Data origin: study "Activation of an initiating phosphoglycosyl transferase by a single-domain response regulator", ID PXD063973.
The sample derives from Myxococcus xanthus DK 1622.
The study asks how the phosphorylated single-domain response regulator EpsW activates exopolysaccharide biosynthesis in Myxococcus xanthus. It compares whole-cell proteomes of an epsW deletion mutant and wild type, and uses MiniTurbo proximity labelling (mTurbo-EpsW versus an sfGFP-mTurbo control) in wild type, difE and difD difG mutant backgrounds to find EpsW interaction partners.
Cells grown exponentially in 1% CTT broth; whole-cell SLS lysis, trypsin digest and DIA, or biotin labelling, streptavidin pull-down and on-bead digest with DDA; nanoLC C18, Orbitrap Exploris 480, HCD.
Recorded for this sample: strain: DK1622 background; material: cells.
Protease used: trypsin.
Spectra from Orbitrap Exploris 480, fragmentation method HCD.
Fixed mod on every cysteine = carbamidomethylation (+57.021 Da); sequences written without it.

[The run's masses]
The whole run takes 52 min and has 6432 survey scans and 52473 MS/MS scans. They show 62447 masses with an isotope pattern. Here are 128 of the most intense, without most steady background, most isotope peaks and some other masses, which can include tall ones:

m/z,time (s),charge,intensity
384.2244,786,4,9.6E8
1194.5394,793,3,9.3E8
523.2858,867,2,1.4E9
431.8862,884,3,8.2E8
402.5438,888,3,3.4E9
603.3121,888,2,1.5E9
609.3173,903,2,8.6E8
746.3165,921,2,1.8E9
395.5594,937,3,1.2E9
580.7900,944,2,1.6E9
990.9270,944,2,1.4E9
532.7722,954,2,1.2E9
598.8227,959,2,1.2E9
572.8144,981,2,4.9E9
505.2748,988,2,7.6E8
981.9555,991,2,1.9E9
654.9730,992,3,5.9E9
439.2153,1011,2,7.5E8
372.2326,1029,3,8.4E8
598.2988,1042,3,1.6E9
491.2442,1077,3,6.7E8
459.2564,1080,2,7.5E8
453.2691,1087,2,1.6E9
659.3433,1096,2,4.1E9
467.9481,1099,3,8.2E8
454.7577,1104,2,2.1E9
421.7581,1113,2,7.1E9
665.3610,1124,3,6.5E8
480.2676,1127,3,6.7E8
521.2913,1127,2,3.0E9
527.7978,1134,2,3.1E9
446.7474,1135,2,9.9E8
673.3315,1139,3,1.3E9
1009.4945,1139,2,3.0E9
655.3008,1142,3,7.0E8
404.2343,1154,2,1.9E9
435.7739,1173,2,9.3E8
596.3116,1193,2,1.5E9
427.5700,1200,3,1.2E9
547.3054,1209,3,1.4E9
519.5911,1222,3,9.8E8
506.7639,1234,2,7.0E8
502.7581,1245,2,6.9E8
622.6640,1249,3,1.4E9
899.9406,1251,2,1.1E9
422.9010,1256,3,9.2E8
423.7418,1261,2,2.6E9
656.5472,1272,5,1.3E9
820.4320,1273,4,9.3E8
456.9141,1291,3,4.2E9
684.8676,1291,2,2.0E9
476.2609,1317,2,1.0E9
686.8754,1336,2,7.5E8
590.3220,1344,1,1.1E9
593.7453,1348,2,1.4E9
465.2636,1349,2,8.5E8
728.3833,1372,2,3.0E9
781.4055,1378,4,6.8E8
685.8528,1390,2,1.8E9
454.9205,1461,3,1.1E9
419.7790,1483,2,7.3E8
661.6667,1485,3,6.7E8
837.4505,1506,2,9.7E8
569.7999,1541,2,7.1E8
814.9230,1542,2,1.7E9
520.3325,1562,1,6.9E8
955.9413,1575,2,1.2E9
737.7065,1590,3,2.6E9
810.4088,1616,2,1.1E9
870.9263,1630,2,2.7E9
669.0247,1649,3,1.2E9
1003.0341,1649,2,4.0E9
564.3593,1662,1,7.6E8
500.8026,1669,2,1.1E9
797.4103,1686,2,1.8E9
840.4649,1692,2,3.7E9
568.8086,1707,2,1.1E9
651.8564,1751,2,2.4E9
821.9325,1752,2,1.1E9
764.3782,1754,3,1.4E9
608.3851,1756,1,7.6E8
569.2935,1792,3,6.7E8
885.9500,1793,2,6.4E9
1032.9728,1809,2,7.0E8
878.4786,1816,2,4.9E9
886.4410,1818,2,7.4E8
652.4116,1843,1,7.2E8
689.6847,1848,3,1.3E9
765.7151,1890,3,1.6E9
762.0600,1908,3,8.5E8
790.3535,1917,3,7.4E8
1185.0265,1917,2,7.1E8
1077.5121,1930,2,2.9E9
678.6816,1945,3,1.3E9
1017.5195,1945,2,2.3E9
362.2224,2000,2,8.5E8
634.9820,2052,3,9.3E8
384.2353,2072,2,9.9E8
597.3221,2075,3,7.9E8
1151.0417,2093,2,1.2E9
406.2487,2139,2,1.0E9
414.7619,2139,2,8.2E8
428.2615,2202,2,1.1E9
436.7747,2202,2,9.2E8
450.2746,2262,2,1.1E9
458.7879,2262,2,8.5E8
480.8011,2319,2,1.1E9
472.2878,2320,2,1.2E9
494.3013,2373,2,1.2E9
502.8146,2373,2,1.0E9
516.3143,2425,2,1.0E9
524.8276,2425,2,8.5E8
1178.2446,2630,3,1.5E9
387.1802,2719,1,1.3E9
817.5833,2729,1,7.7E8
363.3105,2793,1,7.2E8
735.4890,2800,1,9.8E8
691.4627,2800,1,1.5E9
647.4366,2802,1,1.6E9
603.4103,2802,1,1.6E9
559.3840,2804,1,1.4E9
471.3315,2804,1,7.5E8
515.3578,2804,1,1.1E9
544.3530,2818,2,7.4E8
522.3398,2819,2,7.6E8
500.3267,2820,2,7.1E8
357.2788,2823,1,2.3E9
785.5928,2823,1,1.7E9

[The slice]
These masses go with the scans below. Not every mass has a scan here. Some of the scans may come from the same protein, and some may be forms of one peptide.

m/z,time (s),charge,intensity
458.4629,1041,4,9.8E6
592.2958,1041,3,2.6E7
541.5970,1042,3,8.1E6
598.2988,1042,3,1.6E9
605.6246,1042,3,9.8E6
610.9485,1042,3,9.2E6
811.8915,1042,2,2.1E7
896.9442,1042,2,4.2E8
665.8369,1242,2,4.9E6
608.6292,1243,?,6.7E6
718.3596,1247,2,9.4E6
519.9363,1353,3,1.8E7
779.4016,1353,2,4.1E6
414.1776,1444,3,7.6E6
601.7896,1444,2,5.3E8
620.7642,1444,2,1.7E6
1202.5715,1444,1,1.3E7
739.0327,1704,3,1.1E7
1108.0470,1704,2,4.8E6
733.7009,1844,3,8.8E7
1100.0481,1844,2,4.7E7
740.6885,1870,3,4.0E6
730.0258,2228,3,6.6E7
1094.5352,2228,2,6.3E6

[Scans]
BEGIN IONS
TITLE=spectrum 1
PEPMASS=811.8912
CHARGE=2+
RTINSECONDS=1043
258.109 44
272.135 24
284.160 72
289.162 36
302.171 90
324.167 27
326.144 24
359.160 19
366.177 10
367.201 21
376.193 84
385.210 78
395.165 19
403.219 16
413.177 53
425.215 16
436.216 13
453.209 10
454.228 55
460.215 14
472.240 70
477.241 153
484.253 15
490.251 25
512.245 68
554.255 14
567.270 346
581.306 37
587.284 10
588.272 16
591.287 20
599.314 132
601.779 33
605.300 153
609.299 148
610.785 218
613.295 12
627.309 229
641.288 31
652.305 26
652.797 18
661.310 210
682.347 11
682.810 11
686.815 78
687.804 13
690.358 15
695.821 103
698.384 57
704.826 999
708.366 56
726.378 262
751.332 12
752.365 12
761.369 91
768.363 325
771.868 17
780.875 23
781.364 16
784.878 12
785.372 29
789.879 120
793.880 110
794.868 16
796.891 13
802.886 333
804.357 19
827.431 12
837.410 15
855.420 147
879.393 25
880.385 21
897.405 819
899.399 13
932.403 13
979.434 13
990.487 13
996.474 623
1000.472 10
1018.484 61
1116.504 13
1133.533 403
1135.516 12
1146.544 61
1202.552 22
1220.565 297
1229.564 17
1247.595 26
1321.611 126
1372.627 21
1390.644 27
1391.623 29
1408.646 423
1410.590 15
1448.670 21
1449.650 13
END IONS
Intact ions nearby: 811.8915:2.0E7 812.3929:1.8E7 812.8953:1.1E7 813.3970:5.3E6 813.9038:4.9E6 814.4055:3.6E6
Peak identities:
289.162,y2
376.193,y3
477.241,y4
605.300,y5
768.363,y6
897.405,y7
996.474,y8
1133.533,y9
567.270,y9^2
1220.565,y10
610.785,y10^2
1321.611,y11
661.310,y11^2
1408.646,y12
704.826,y12^2
761.369,y13^2
302.171,b3
403.219,b4
490.251,b5
627.309,b6
726.378,b7
855.420,b8
1018.484,b9
1146.544,b10
1247.595,b11
1448.670,b13
272.135,y2-NH3
460.215,y4-NH3
587.284,y5-H2O
588.272,y5-NH3
751.332,y6-NH3
879.393,y7-H2O
880.385,y7-NH3
1116.504,y9-NH3
1202.552,y10-H2O
601.779,y10-H2O^2
652.305,y11-H2O^2
652.797,y11-NH3^2
1390.644,y12-H2O
1391.623,y12-NH3
695.821,y12-H2O^2
752.365,y13-H2O^2
284.160,b3-H2O
385.210,b4-H2O
472.240,b5-H2O
609.299,b6-H2O
708.366,b7-H2O
837.410,b8-H2O
1000.472,b9-H2O
599.314,a6
698.384,a7
827.431,a8
990.487,a9
802.886,p-H2O^2
324.167,SHV internal
326.144,TSH internal
366.177,HVE internal
413.177,STSH internal
425.215,TSHV internal
453.209,SHVE internal
Match: TISTSHVEYQTSNR 99%
Protein: Elongation factor Tu 1 (tuf1, Q1D7V1) (or a close relative)

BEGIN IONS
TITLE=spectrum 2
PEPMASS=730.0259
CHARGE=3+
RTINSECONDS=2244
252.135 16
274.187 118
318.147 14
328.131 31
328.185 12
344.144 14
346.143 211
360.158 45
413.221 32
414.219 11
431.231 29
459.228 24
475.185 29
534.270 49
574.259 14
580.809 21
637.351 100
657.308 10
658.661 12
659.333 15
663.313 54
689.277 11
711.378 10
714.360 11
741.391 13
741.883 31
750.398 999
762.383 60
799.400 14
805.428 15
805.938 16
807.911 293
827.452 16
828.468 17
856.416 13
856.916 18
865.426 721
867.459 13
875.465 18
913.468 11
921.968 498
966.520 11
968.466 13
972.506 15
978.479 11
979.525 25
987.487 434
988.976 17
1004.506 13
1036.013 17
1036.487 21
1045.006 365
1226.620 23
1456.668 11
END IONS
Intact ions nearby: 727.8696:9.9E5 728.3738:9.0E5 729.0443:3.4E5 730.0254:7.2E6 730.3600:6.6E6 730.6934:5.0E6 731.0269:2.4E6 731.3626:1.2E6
Peak identities:
274.187,y2
534.270,y4
663.313,y5
762.383,y6
875.465,y7
1004.506,y8
580.809,y9^2
637.351,y10^2
750.398,y12^2
807.911,y13^2
865.426,y14^2
921.968,y15^2
987.487,y16^2
658.661,y16^3
1045.006,y17^2
346.143,b3
459.228,b4
574.259,b5
689.277,b6
657.308,b11^2
741.391,y12-H2O^2
741.883,y12-NH3^2
799.400,y13-NH3^2
856.416,y14-H2O^2
856.916,y14-NH3^2
978.479,y16-H2O^2
1036.487,y17-NH3^2
328.131,b3-H2O
318.147,a3
431.231,a4
344.144,LDD internal
360.158,DML internal
475.185,DMLD internal
Match: VDMLDDPELRELVEMEVR 99%
Protein: Elongation factor Tu 1 (tuf1, Q1D7V1) (or a close relative)

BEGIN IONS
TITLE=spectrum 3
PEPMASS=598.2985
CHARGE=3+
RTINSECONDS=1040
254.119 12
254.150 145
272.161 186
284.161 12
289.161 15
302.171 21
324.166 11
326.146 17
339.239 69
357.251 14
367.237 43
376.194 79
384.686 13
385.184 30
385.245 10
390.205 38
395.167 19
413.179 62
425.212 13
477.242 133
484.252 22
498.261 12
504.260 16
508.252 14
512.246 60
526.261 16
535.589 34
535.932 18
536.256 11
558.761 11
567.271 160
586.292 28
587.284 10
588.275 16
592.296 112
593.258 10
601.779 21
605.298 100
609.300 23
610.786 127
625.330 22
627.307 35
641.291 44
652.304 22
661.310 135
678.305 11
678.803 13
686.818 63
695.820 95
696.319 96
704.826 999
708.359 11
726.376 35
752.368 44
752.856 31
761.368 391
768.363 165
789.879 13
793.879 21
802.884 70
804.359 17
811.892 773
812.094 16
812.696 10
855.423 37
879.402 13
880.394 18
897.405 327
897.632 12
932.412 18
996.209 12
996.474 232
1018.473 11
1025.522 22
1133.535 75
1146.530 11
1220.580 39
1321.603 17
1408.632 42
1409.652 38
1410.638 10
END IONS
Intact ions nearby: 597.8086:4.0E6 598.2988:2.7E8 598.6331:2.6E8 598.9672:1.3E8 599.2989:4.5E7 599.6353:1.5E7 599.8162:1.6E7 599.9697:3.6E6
Against scan 1, this peptide measures about 170.11 Da heavier. The two peak together, so the shorter may have broken off the longer in the ion source. Recurring here: scan 1's y9^2, y10, y10^2, y11, y11^2, y12, y12^2 and y13^2. Moved by the same mass: that scan's b8 to 1025.522 (b10 here).
Peak identities:
289.161,y2
376.194,y3
477.242,y4
605.298,y5
768.363,y6
384.686,y6^2
897.405,y7
996.474,y8
1133.535,y9
567.271,y9^2
1220.580,y10
610.786,y10^2
1321.603,y11
661.310,y11^2
1408.632,y12
704.826,y12^2
761.368,y13^2
811.892,y14^2
272.161,b3
385.245,b4
1025.522,b10
752.856,b14^2
587.284,y5-H2O
588.275,y5-NH3
879.402,y7-H2O
558.761,y9-NH3^2
601.779,y10-H2O^2
652.304,y11-H2O^2
695.820,y12-H2O^2
696.319,y12-NH3^2
752.368,y13-H2O^2
802.884,y14-H2O^2
254.150,b3-H2O
367.237,b4-H2O
390.205,b8-H2O^2
504.260,b10-H2O^2
357.251,a4
592.296,p-H2O^3
284.161,TIS-H2O internal
302.171,TIS internal
324.166,SHV internal
326.146,TSH internal
413.179,STSH internal
425.212,TSHV internal
Match: GITISTSHVEYQTSNR 99%
Protein: Elongation factor Tu 1 (tuf1, Q1D7V1) (or a close relative)

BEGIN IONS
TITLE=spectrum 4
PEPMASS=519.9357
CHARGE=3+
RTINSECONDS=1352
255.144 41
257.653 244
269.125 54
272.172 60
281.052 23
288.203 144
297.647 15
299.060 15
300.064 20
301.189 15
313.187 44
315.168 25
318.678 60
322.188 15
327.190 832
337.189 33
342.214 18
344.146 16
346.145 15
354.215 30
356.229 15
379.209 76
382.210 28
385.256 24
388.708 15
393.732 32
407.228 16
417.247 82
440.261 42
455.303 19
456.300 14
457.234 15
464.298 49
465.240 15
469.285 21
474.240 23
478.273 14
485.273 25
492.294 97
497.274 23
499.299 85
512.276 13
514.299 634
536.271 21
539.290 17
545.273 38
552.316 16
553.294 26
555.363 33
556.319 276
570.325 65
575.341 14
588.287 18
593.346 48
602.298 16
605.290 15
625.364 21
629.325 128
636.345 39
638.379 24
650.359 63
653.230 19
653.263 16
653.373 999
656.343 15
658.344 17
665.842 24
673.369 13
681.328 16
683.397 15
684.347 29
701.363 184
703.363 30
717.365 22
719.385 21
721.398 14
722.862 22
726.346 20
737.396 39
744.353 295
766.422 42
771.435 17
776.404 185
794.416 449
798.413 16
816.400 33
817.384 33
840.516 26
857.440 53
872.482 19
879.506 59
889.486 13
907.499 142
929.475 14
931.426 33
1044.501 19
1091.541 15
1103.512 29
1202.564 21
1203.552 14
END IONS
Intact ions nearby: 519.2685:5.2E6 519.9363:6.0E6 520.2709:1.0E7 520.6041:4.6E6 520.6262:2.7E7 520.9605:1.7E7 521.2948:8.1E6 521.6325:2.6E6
Peak identities:
288.203,y2
417.247,y3
514.299,y4
257.653,y4^2
629.325,y5
315.168,y5^2
744.353,y6
857.440,y7
1103.512,y9
1202.564,y10
665.842,y11^2
722.862,y12^2
356.229,b3
455.303,b4
570.325,b5
701.363,b6
929.475,b8
465.240,b8^2
1044.501,b9
497.274,y4-NH3
726.346,y6-H2O
552.316,b5-H2O
553.294,b5-NH3
684.347,b6-NH3
673.369,a6
342.214,NKV internal
344.146,LDD internal
346.145,VDM internal
474.240,KVDM internal
Match: LNKVDMLDDPELR 99%
Protein: Elongation factor Tu 1 (tuf1, Q1D7V1) (or a close relative)

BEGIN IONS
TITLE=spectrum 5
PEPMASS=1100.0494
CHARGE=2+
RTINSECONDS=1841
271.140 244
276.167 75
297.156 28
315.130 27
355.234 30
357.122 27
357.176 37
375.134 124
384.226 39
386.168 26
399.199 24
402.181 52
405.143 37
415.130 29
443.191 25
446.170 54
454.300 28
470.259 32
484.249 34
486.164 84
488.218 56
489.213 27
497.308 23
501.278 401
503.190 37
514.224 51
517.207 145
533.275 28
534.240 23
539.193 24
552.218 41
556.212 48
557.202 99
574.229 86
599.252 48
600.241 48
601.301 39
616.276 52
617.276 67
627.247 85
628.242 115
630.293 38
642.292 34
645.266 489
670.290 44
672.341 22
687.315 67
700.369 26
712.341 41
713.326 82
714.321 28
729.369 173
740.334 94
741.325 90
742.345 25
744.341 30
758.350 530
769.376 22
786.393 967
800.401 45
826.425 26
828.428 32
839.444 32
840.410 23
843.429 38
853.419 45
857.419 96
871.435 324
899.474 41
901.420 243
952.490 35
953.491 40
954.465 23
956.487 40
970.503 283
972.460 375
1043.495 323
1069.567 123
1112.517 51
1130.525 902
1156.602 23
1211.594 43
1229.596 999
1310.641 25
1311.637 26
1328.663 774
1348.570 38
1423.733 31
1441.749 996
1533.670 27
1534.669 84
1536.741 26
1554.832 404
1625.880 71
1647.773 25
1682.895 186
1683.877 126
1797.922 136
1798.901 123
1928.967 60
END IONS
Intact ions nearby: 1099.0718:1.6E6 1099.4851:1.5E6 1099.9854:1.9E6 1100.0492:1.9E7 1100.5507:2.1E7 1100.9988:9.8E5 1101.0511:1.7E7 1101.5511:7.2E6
Peak identities:
276.167,y2
501.278,y4
729.369,y6
786.393,y7
901.420,y8
972.460,y9
1043.495,y10
1130.525,y11
1229.596,y12
1328.663,y13
1441.749,y14
1554.832,y15
1625.880,y16
1682.895,y17
1797.922,y18
1928.967,y19
271.140,b3
402.181,b4
517.207,b5
574.229,b6
645.266,b7
758.350,b8
871.435,b9
970.503,b10
1069.567,b11
1156.602,b12
484.249,y4-NH3
712.341,y6-NH3
1112.517,y11-H2O
1211.594,y12-H2O
1310.641,y13-H2O
1311.637,y13-NH3
1423.733,y14-H2O
557.202,b6-NH3
628.242,b7-NH3
740.334,b8-H2O
741.325,b8-NH3
853.419,b9-H2O
952.490,b10-H2O
489.213,a5
617.276,a7
315.130,AADG internal
355.234,GAIL internal
357.176,DGAI internal
375.134,QMD internal
446.170,AQMD internal
953.491,b10-H2O M+1
Match: AAQMDGAILVVSAADGPMPQTR 99%
Protein: Elongation factor Tu 1 (tuf1, Q1D7V1) (or a close relative)

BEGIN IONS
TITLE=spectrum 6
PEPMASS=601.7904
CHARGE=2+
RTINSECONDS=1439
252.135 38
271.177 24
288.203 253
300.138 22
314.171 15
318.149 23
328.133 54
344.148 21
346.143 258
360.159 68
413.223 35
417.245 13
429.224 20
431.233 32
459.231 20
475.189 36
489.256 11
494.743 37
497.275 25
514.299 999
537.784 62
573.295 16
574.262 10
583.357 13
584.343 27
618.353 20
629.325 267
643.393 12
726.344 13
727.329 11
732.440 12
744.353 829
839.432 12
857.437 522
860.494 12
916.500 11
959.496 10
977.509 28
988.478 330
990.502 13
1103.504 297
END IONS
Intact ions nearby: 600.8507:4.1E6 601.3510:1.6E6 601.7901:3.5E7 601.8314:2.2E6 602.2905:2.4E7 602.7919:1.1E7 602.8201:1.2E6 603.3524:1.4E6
Against scan 4, this peptide measures about 355.22 Da lighter. Recurring here: that scan's y2, y3, y4, y5, y6, y7 and y9. Moved by the same mass: scan 4's b6 to 346.143 (b3 here).
Peak identities:
288.203,y2
417.245,y3
514.299,y4
629.325,y5
744.353,y6
857.437,y7
429.224,y7^2
988.478,y8
494.743,y8^2
1103.504,y9
346.143,b3
459.231,b4
271.177,y2-NH3
497.275,y4-NH3
726.344,y6-H2O
727.329,y6-NH3
839.432,y7-H2O
328.133,b3-H2O
318.149,a3
431.233,a4
344.148,LDD internal
360.159,DML internal
475.189,DMLD internal
Match: VDMLDDPELR 99%
Protein: Elongation factor Tu 1 (tuf1, Q1D7V1) (or a close relative)

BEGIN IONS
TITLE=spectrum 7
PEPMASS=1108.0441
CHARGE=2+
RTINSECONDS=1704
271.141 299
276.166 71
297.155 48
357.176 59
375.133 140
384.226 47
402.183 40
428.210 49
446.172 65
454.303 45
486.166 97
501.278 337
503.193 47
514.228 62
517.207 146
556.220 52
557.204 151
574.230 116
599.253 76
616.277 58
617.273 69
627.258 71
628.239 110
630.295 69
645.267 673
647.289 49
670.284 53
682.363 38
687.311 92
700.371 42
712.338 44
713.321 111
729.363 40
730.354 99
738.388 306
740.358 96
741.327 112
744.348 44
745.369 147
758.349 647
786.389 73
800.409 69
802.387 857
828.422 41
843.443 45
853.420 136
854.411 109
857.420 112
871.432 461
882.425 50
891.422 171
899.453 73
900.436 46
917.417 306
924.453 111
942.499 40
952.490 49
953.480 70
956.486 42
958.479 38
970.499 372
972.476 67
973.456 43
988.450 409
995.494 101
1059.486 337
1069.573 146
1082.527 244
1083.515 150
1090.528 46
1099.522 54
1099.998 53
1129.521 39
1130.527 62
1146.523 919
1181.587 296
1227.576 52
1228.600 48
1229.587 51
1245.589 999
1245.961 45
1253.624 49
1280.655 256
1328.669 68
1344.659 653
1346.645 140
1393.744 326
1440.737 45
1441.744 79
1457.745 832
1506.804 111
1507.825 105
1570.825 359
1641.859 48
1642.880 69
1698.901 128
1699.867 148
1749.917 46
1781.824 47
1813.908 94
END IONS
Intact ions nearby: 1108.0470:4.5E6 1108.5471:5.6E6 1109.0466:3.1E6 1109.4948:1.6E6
Relative to scan 5, the neutral mass is about 15.99 Da heavier. Shared peaks include that scan's b6, b7, b8, b9, b10, b11, y2 and y4. Moved by the same mass: scan 5's y6 to 745.369, y7 to 802.387, y8 to 917.417, y9 to 988.450, y10 to 1059.486.
Peak identities:
276.166,y2
501.278,y4
745.369,y6
802.387,y7
917.417,y8
988.450,y9
1059.486,y10
1146.523,y11
1245.589,y12
1344.659,y13
1457.745,y14
1570.825,y15
1641.859,y16
1698.901,y17
1813.908,y18
271.141,b3
402.183,b4
517.207,b5
574.230,b6
645.267,b7
758.349,b8
871.432,b9
970.499,b10
1069.573,b11
630.295,y5-H2O
738.388,y7-CH4SO
924.453,y9-CH4SO
995.494,y10-CH4SO
1082.527,y11-CH4SO
1181.587,y12-CH4SO
1227.576,y12-H2O
1393.744,y14-CH4SO
1749.917,y18-CH4SO
556.220,b6-H2O
557.204,b6-NH3
627.258,b7-H2O
628.239,b7-NH3
741.327,b8-NH3
853.420,b9-H2O
854.411,b9-NH3
952.490,b10-H2O
953.480,b10-NH3
1280.655,b14-H2O
617.273,a7
730.354,a8
843.443,a9
1099.522,p-NH3^2
357.176,DGAI internal
375.133,QMD internal
446.172,AQMD internal
Match: AAQMDGAILVVSAADGPM(+15.99)PQTR 98%
Protein: Elongation factor Tu 1 (tuf1, Q1D7V1) (or a close relative)

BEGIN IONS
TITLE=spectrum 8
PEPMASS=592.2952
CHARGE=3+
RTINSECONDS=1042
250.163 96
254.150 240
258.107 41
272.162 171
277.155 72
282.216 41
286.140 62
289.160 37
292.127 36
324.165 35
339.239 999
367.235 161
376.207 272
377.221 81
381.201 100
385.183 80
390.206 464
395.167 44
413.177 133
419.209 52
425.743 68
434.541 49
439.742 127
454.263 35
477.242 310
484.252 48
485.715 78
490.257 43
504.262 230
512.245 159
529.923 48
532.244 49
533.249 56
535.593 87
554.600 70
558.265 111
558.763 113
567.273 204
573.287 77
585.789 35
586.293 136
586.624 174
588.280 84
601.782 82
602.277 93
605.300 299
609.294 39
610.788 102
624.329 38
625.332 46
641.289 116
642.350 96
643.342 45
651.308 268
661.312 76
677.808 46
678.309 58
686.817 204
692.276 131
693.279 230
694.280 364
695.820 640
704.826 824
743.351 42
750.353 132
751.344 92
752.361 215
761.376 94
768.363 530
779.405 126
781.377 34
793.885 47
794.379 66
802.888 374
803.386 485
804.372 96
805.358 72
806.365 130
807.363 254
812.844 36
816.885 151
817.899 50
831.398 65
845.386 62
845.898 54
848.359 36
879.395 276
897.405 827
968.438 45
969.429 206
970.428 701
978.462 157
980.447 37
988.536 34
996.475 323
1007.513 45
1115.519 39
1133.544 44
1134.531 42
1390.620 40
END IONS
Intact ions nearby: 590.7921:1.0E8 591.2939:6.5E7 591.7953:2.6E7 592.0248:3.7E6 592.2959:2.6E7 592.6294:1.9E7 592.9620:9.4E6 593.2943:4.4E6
Relative to scan 3, the neutral mass is about 18.01 Da lighter. Shared peaks include that scan's y5, y6, y7, y8, y9, y9^2, y10^2 and y11^2. Moved by the same mass, divided by the ion's charge: scan 3's b10 to 1007.513, y12 to 1390.620, y12^2 to 695.820, y13^2 to 752.361, y14^2 to 802.888.
Peak identities:
289.160,y2
477.242,y4
605.300,y5
768.363,y6
897.405,y7
996.475,y8
1133.544,y9
567.273,y9^2
610.788,y10^2
661.312,y11^2
1390.620,y12
695.820,y12^2
752.361,y13^2
802.888,y14^2
535.593,y14^3
573.287,y15^3
272.162,b3
454.263,b5
642.350,b7
779.405,b8
390.206,b8^2
439.742,b9^2
1007.513,b10
504.262,b10^2
585.789,b11^2
588.280,y5-NH3
750.353,y6-H2O
751.344,y6-NH3
879.395,y7-H2O
978.462,y8-H2O
1115.519,y9-H2O
558.265,y9-H2O^2
558.763,y9-NH3^2
601.782,y10-H2O^2
602.277,y10-NH3^2
686.817,y12-H2O^2
743.351,y13-H2O^2
793.885,y14-H2O^2
794.379,y14-NH3^2
254.150,b3-H2O
367.235,b4-H2O
624.329,b7-H2O
381.201,b8-H2O^2
586.293,p-H2O^3
586.624,p-NH3^3
258.107,S(-18.01)TS internal
292.127,YQ internal
324.165,SHV internal
395.167,S(-18.01)TSH internal
803.386,y14^2 M+1
Match: GITIS(-18.01)TSHVEYQTSNR 70% / GITIST(-18.01)SHVEYQTSNR 10% / GITISTS(-18.01)HVEYQTSNR 5%
Protein: Elongation factor Tu 1 (tuf1, Q1D7V1) (or a close relative)

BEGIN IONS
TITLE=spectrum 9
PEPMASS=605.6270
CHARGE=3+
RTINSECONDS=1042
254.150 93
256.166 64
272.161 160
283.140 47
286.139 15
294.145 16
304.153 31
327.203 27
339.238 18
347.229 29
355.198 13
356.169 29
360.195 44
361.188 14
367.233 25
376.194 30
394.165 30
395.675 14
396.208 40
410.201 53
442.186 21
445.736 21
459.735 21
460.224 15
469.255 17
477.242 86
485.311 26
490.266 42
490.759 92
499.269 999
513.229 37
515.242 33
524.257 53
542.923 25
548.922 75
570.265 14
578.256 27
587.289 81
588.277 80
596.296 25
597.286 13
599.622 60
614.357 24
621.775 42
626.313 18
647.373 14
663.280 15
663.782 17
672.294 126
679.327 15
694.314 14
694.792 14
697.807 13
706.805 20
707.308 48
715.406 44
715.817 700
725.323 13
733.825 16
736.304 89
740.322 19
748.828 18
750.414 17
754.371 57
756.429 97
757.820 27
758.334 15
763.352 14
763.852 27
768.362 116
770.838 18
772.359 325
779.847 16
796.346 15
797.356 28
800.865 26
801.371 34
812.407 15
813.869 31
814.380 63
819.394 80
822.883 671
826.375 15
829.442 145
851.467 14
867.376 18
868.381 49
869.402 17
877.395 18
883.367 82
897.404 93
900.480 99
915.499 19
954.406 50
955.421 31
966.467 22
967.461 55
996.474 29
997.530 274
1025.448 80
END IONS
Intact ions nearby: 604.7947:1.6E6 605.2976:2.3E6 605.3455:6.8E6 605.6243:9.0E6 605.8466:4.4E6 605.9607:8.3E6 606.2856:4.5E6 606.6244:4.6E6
Peak identities: -
Match: no reliable match

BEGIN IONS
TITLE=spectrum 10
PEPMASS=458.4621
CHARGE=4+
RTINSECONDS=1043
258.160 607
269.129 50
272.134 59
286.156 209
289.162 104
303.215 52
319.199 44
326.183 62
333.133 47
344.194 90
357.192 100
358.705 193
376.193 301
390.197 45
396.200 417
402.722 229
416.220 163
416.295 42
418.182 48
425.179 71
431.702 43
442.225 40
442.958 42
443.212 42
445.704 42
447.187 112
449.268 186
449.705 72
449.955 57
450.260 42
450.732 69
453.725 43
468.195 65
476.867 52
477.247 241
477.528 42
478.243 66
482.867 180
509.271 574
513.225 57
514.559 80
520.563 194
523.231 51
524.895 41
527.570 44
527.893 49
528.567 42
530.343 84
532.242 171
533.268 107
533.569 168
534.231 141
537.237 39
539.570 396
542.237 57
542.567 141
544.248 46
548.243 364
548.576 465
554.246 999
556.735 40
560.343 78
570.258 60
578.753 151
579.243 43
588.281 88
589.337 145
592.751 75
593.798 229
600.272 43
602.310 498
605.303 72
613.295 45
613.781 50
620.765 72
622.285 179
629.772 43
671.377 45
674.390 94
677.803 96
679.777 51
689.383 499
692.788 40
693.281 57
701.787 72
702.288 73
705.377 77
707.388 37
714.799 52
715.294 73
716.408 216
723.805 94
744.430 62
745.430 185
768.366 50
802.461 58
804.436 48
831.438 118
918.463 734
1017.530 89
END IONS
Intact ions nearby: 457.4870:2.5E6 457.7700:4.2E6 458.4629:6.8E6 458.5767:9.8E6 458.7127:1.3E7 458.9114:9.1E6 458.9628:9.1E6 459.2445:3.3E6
Compared with scan 3, the neutral mass is about 37.95 Da heavier. Shared peaks include scan 3's y2, y3, y4, y5 and y6. Shifted by that mass, divided by the ion's charge: scan 3's y10^2 to 629.772, y12^2 to 723.805.
Peak identities:
289.162,y2
376.193,y3
477.247,y4
605.303,y5
768.366,y6
629.772,y10^2
723.805,y12^2
482.867,y12^3
520.563,y13^3
554.246,y14^3
532.242,b10^2
613.781,b11^2
677.803,b12^2
272.134,y2-NH3
588.281,y5-NH3
620.765,y10-H2O^2
714.799,y12-H2O^2
715.294,y12-NH3^2
523.231,b10-H2O^2
Match: GITISTSHVEYQTSNR, carrying a calcium ion in place of two protons (+37.947 Da) at an undetermined site 90%
Protein: Elongation factor Tu 1 (tuf1, Q1D7V1) (or a close relative)

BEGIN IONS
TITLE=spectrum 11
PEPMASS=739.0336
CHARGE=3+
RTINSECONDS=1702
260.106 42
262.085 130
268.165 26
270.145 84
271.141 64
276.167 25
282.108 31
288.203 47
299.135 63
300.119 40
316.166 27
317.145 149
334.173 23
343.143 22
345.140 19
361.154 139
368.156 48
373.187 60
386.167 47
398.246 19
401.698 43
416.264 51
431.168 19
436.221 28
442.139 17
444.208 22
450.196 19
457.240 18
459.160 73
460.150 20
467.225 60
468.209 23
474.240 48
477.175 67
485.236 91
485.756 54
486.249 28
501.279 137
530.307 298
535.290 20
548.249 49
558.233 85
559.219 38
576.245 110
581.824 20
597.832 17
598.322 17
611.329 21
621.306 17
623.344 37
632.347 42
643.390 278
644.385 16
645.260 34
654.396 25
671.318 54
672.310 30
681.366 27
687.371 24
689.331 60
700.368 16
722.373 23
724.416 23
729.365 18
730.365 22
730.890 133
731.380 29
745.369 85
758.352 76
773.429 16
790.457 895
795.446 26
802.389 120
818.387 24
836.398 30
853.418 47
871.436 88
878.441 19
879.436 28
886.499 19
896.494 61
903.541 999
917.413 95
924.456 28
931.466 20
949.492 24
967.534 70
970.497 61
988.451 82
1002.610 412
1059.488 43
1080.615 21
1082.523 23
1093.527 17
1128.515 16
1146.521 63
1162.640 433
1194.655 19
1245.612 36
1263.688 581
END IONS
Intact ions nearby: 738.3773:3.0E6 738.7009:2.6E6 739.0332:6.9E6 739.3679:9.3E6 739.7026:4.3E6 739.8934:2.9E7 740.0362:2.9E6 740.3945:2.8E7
Same neutral mass as scan 7, in a different charge state and at about the same time. Recurring here: that scan's y2, y4, y6, y7, y8, y9, y10 and y11.
Peak identities:
276.167,y2
501.279,y4
745.369,y6
373.187,y6^2
802.389,y7
401.698,y7^2
917.413,y8
988.451,y9
1059.488,y10
1146.521,y11
271.141,b3
645.260,b7
758.352,b8
871.436,b9
970.497,b10
681.366,y6-CH4SO
924.456,y9-CH4SO
1082.523,y11-CH4SO
1128.515,y11-H2O
853.418,b9-H2O
Match: AAQMDGAILVVSAADGPM(+15.99)PQTR 90%
Protein: Elongation factor Tu 1 (tuf1, Q1D7V1) (or a close relative)

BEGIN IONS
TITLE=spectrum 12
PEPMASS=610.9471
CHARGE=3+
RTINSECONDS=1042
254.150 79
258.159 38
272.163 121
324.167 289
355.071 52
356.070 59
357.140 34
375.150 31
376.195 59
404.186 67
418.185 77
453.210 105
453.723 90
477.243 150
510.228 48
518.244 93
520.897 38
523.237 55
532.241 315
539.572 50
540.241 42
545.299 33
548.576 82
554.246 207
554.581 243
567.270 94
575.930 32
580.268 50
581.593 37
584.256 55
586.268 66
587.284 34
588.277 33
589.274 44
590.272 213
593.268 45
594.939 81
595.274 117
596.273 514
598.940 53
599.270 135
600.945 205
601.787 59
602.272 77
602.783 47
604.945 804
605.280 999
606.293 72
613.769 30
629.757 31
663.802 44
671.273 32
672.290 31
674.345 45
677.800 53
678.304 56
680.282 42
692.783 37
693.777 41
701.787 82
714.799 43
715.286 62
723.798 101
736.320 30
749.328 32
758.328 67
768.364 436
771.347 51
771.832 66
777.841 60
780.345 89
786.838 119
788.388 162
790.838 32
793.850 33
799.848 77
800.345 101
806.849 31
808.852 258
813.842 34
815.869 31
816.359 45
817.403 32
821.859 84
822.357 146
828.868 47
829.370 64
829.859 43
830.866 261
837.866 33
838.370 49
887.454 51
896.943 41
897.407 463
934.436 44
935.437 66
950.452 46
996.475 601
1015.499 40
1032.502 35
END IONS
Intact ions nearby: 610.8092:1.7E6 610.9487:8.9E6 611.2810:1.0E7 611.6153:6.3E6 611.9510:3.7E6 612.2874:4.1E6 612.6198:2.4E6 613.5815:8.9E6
The same neutral mass and time as scan 10, whose b11^2, b12^2, y3, y4, y6, y10^2, y12^2 and y14^3 recur. So it is probably the same peptide, though this scan can't settle it alone.
Peak identities: -
Match: unknown

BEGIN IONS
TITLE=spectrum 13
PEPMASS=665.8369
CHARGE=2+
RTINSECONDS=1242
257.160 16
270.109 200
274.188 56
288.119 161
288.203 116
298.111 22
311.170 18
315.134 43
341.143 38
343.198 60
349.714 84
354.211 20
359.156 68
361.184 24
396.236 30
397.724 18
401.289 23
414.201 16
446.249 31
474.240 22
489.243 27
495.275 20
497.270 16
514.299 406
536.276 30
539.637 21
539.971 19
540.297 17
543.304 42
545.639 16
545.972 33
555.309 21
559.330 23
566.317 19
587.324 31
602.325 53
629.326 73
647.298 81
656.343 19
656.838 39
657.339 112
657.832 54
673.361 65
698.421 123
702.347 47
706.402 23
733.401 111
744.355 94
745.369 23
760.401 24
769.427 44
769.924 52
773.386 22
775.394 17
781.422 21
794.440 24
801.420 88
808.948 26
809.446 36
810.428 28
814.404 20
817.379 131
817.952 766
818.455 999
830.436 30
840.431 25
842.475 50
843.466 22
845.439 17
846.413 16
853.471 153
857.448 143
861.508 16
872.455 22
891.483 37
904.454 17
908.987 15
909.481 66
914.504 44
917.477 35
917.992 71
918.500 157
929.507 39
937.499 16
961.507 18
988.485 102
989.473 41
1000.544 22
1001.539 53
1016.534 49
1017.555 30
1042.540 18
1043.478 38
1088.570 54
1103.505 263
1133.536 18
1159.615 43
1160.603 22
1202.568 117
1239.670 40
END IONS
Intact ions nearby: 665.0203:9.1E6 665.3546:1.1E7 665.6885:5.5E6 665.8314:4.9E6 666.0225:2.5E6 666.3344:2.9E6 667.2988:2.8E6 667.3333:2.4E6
Against scan 6, the neutral mass is about 128.09 Da heavier. Shared peaks include scan 6's y2, y4, y5, y6, y7, y8 and y9. Shifted by that mass: that scan's b3 to 474.240 (b4 here), b4 to 587.324 (b5 here).
Peak identities:
288.203,y2
514.299,y4
629.326,y5
744.355,y6
857.448,y7
988.485,y8
1103.505,y9
1202.568,y10
343.198,b3
474.240,b4
587.324,b5
702.347,b6
817.379,b7
1043.478,b9
497.270,y4-NH3
559.330,a5
656.838,p-H2O^2
Match: KVDMLDDPELR 99%
Protein: Elongation factor Tu 1 (tuf1, Q1D7V1) (or a close relative)

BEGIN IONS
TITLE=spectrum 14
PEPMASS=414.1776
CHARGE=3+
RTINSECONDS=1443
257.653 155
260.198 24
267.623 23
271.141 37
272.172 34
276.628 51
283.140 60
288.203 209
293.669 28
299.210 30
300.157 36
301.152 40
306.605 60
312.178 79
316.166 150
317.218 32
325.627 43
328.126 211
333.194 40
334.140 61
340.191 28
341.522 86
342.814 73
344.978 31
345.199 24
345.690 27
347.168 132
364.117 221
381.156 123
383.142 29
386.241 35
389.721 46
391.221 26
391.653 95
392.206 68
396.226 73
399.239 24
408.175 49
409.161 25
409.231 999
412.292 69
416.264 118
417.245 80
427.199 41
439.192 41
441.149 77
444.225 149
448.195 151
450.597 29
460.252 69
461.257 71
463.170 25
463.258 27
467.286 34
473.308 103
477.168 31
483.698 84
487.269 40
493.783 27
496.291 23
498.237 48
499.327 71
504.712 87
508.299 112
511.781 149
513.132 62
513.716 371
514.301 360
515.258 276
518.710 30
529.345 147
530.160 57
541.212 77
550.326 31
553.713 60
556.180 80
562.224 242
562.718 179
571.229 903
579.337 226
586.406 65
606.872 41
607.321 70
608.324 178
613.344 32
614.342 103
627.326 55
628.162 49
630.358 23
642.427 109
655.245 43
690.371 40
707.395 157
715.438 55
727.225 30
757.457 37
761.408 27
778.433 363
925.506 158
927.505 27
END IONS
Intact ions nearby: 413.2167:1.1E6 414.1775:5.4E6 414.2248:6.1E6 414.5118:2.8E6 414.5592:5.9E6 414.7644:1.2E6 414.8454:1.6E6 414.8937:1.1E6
Relative to scan 6, this peptide measures about 37.94 Da heavier. The peaks in common include that scan's y2, y3 and y4. Moved by the same mass, divided by the ion's charge: that scan's y7^2 to 448.195, y8^2 to 513.716.
Peak identities:
288.203,y2
417.245,y3
514.301,y4
257.653,y4^2
334.140,y5^2
391.653,y6^2
448.195,y7^2
513.716,y8^2
342.814,y8^3
571.229,y9^2
381.156,y9^3
727.225,b6
399.239,y3-H2O
496.291,y4-H2O
325.627,y5-NH3^2
383.142,y6-NH3^2
439.192,y7-H2O^2
504.712,y8-H2O^2
562.224,y9-H2O^2
562.718,y9-NH3^2
408.175,p-H2O^3
513.132,MLDD(+37.95) internal
Match: VDMLDDPELR + a calcium ion in place of two protons (+37.947 Da) (site open) 90%
Protein: Elongation factor Tu 1 (tuf1, Q1D7V1) (or a close relative)

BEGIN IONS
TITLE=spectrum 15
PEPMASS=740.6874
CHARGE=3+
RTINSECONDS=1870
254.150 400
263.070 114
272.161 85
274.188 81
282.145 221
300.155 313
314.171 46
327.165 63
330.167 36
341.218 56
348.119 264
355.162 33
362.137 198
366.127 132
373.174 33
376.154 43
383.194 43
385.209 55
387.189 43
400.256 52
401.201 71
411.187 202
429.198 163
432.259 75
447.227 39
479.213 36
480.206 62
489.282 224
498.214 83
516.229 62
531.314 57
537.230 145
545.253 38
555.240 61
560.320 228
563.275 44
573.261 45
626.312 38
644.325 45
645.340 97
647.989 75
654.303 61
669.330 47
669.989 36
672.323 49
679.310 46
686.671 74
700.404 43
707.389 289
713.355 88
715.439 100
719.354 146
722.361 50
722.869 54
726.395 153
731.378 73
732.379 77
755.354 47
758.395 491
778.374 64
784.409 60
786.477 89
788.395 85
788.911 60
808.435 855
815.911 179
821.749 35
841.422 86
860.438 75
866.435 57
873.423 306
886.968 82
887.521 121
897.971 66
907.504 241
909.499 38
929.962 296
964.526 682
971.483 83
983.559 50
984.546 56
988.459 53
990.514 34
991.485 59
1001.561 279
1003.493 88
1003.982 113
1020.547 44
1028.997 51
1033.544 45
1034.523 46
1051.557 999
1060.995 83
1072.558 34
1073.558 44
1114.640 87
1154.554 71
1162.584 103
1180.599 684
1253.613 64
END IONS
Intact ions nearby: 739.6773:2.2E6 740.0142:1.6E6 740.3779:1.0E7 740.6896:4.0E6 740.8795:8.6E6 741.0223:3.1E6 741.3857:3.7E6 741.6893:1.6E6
Against scan 2, this peptide measures about 31.98 Da heavier. Recurring here: scan 2's y2. Shifted by that mass, divided by the ion's charge: that scan's y16^2 to 1003.493, y17^2 to 1060.995.
Peak identities:
274.188,y2
679.310,y5
778.374,y6
645.340,y10^2
758.395,y12^2
815.911,y13^2
873.423,y14^2
929.962,y15^2
1003.493,y16^2
1060.995,y17^2
362.137,b3
726.395,y12-CH4SO^2
841.422,y14-CH4SO^2
897.971,y15-CH4SO^2
971.483,y16-CH4SO^2
1028.997,y17-CH4SO^2
719.354,p-CH4SO^3
Match: VDM(+15.99)LDDPELRELVEM(+15.99)EVR 99%
Protein: Elongation factor Tu 1 (tuf1, Q1D7V1) (or a close relative)
Looks chimeric with: EGIESGVTFAGWVK [z=2] - b3 300.155, b4 429.198, y3 432.259, y4 489.282, b5 516.229, y5 560.320, b7 672.323, y6 707.389, y7 808.435, y8 907.504, y9 964.526, y10 1051.557, y11 1180.599

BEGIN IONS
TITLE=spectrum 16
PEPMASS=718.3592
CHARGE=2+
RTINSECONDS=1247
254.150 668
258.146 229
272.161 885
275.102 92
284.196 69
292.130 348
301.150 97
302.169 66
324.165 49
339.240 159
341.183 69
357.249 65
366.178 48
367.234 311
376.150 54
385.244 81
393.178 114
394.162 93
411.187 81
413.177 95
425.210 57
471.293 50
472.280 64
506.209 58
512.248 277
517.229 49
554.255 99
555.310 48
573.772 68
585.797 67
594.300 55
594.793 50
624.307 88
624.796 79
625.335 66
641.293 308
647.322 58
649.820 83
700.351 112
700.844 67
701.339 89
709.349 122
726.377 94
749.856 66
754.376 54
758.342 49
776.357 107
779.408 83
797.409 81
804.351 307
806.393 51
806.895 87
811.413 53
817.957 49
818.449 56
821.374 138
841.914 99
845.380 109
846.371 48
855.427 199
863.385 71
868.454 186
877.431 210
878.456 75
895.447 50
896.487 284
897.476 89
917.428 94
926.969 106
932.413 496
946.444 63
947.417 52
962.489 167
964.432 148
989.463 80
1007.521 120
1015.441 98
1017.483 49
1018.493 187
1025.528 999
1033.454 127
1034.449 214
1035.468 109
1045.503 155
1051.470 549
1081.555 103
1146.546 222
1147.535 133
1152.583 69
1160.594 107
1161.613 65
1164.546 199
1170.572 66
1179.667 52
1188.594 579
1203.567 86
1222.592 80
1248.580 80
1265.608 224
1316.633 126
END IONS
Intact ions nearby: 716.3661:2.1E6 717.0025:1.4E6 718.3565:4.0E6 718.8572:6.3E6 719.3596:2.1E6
Relative to scan 3, the neutral mass is about 357.17 Da lighter. Shared peaks include that scan's b3, b4 and b10. Shifted by that mass: that scan's y6 to 411.187 (y3 here), y9 to 776.357 (y6 here), y11 to 964.432 (y8 here), y12 to 1051.470 (y9 here).
Peak identities:
411.187,y3
776.357,y6
863.385,y7
964.432,y8
1051.470,y9
1164.546,y10
1265.608,y11
272.161,b3
385.244,b4
472.280,b5
797.409,b8
896.487,b9
1025.528,b10
1188.594,b11
594.793,b11^2
1316.633,b12
393.178,y3-H2O
394.162,y3-NH3
758.342,y6-H2O
845.380,y7-H2O
846.371,y7-NH3
946.444,y8-H2O
947.417,y8-NH3
1033.454,y9-H2O
1034.449,y9-NH3
517.229,y9-H2O^2
1146.546,y10-H2O
1147.535,y10-NH3
573.772,y10-H2O^2
1248.580,y11-NH3
624.307,y11-H2O^2
624.796,y11-NH3^2
254.150,b3-H2O
367.234,b4-H2O
555.310,b6-H2O
779.408,b8-H2O
878.456,b9-H2O
1007.521,b10-H2O
1170.572,b11-H2O
585.797,b11-H2O^2
649.820,b12-H2O^2
357.249,a4
1160.594,a11
709.349,p-H2O^2
292.130,YQ internal
302.169,TIS internal
324.165,SHV internal
366.178,HVE internal
413.177,STSH internal
Match: GITISTSHVEYQT 99%
Protein: Elongation factor Tu 1 (tuf1, Q1D7V1) (or a close relative)

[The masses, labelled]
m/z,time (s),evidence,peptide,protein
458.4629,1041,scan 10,"GITISTSHVEYQTSNR, carrying a calcium ion in place of two protons (+37.947 Da) at an undetermined site",tuf1 (or a close relative)
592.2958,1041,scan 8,GITIS(-18.01)TSHVEYQTSNR (site uncertain),tuf1 (or a close relative)
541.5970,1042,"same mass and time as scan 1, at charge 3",TISTSHVEYQTSNR,tuf1 (or a close relative)
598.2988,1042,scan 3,GITISTSHVEYQTSNR,tuf1 (or a close relative)
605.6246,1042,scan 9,no label,-
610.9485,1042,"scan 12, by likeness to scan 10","GITISTSHVEYQTSNR plus a calcium ion in place of two protons (+37.947 Da), site not determined",tuf1 (or a close relative)
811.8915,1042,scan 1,TISTSHVEYQTSNR,tuf1 (or a close relative)
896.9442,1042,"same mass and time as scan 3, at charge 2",GITISTSHVEYQTSNR,tuf1 (or a close relative)
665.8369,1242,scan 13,KVDMLDDPELR,tuf1 (or a close relative)
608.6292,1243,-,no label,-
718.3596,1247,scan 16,GITISTSHVEYQT,tuf1 (or a close relative)
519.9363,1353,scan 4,LNKVDMLDDPELR,tuf1 (or a close relative)
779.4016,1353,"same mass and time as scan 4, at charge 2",LNKVDMLDDPELR,tuf1 (or a close relative)
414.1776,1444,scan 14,VDMLDDPELR with a calcium ion in place of two protons (+37.947 Da) (unlocalised),tuf1 (or a close relative)
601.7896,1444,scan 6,VDMLDDPELR,tuf1 (or a close relative)
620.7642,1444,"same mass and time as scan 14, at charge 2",VDMLDDPELR with a calcium ion in place of two protons (+37.947 Da); the site is not settled,tuf1 (or a close relative)
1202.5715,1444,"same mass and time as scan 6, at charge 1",VDMLDDPELR,tuf1 (or a close relative)
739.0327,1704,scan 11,AAQMDGAILVVSAADGPM(+15.99)PQTR,tuf1 (or a close relative)
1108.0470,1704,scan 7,AAQMDGAILVVSAADGPM(+15.99)PQTR,tuf1 (or a close relative)
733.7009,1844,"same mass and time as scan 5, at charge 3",AAQMDGAILVVSAADGPMPQTR,tuf1 (or a close relative)
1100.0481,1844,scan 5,AAQMDGAILVVSAADGPMPQTR,tuf1 (or a close relative)
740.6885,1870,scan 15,VDM(+15.99)LDDPELRELVEM(+15.99)EVR,tuf1 (or a close relative)
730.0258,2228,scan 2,VDMLDDPELRELVEMEVR,tuf1 (or a close relative)
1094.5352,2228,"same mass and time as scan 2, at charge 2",VDMLDDPELRELVEMEVR,tuf1 (or a close relative)

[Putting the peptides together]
- Scans 1, 2, 3, 4, 5, 6, 7, 8, 10, 11, 13, 14, 15 and 16: 8 peptides of Elongation factor Tu 1 (tuf1, Q1D7V1). These scans cover residues 60-75, 96-117 and 135-155 of its 396 residues. Each could also come from a close relative.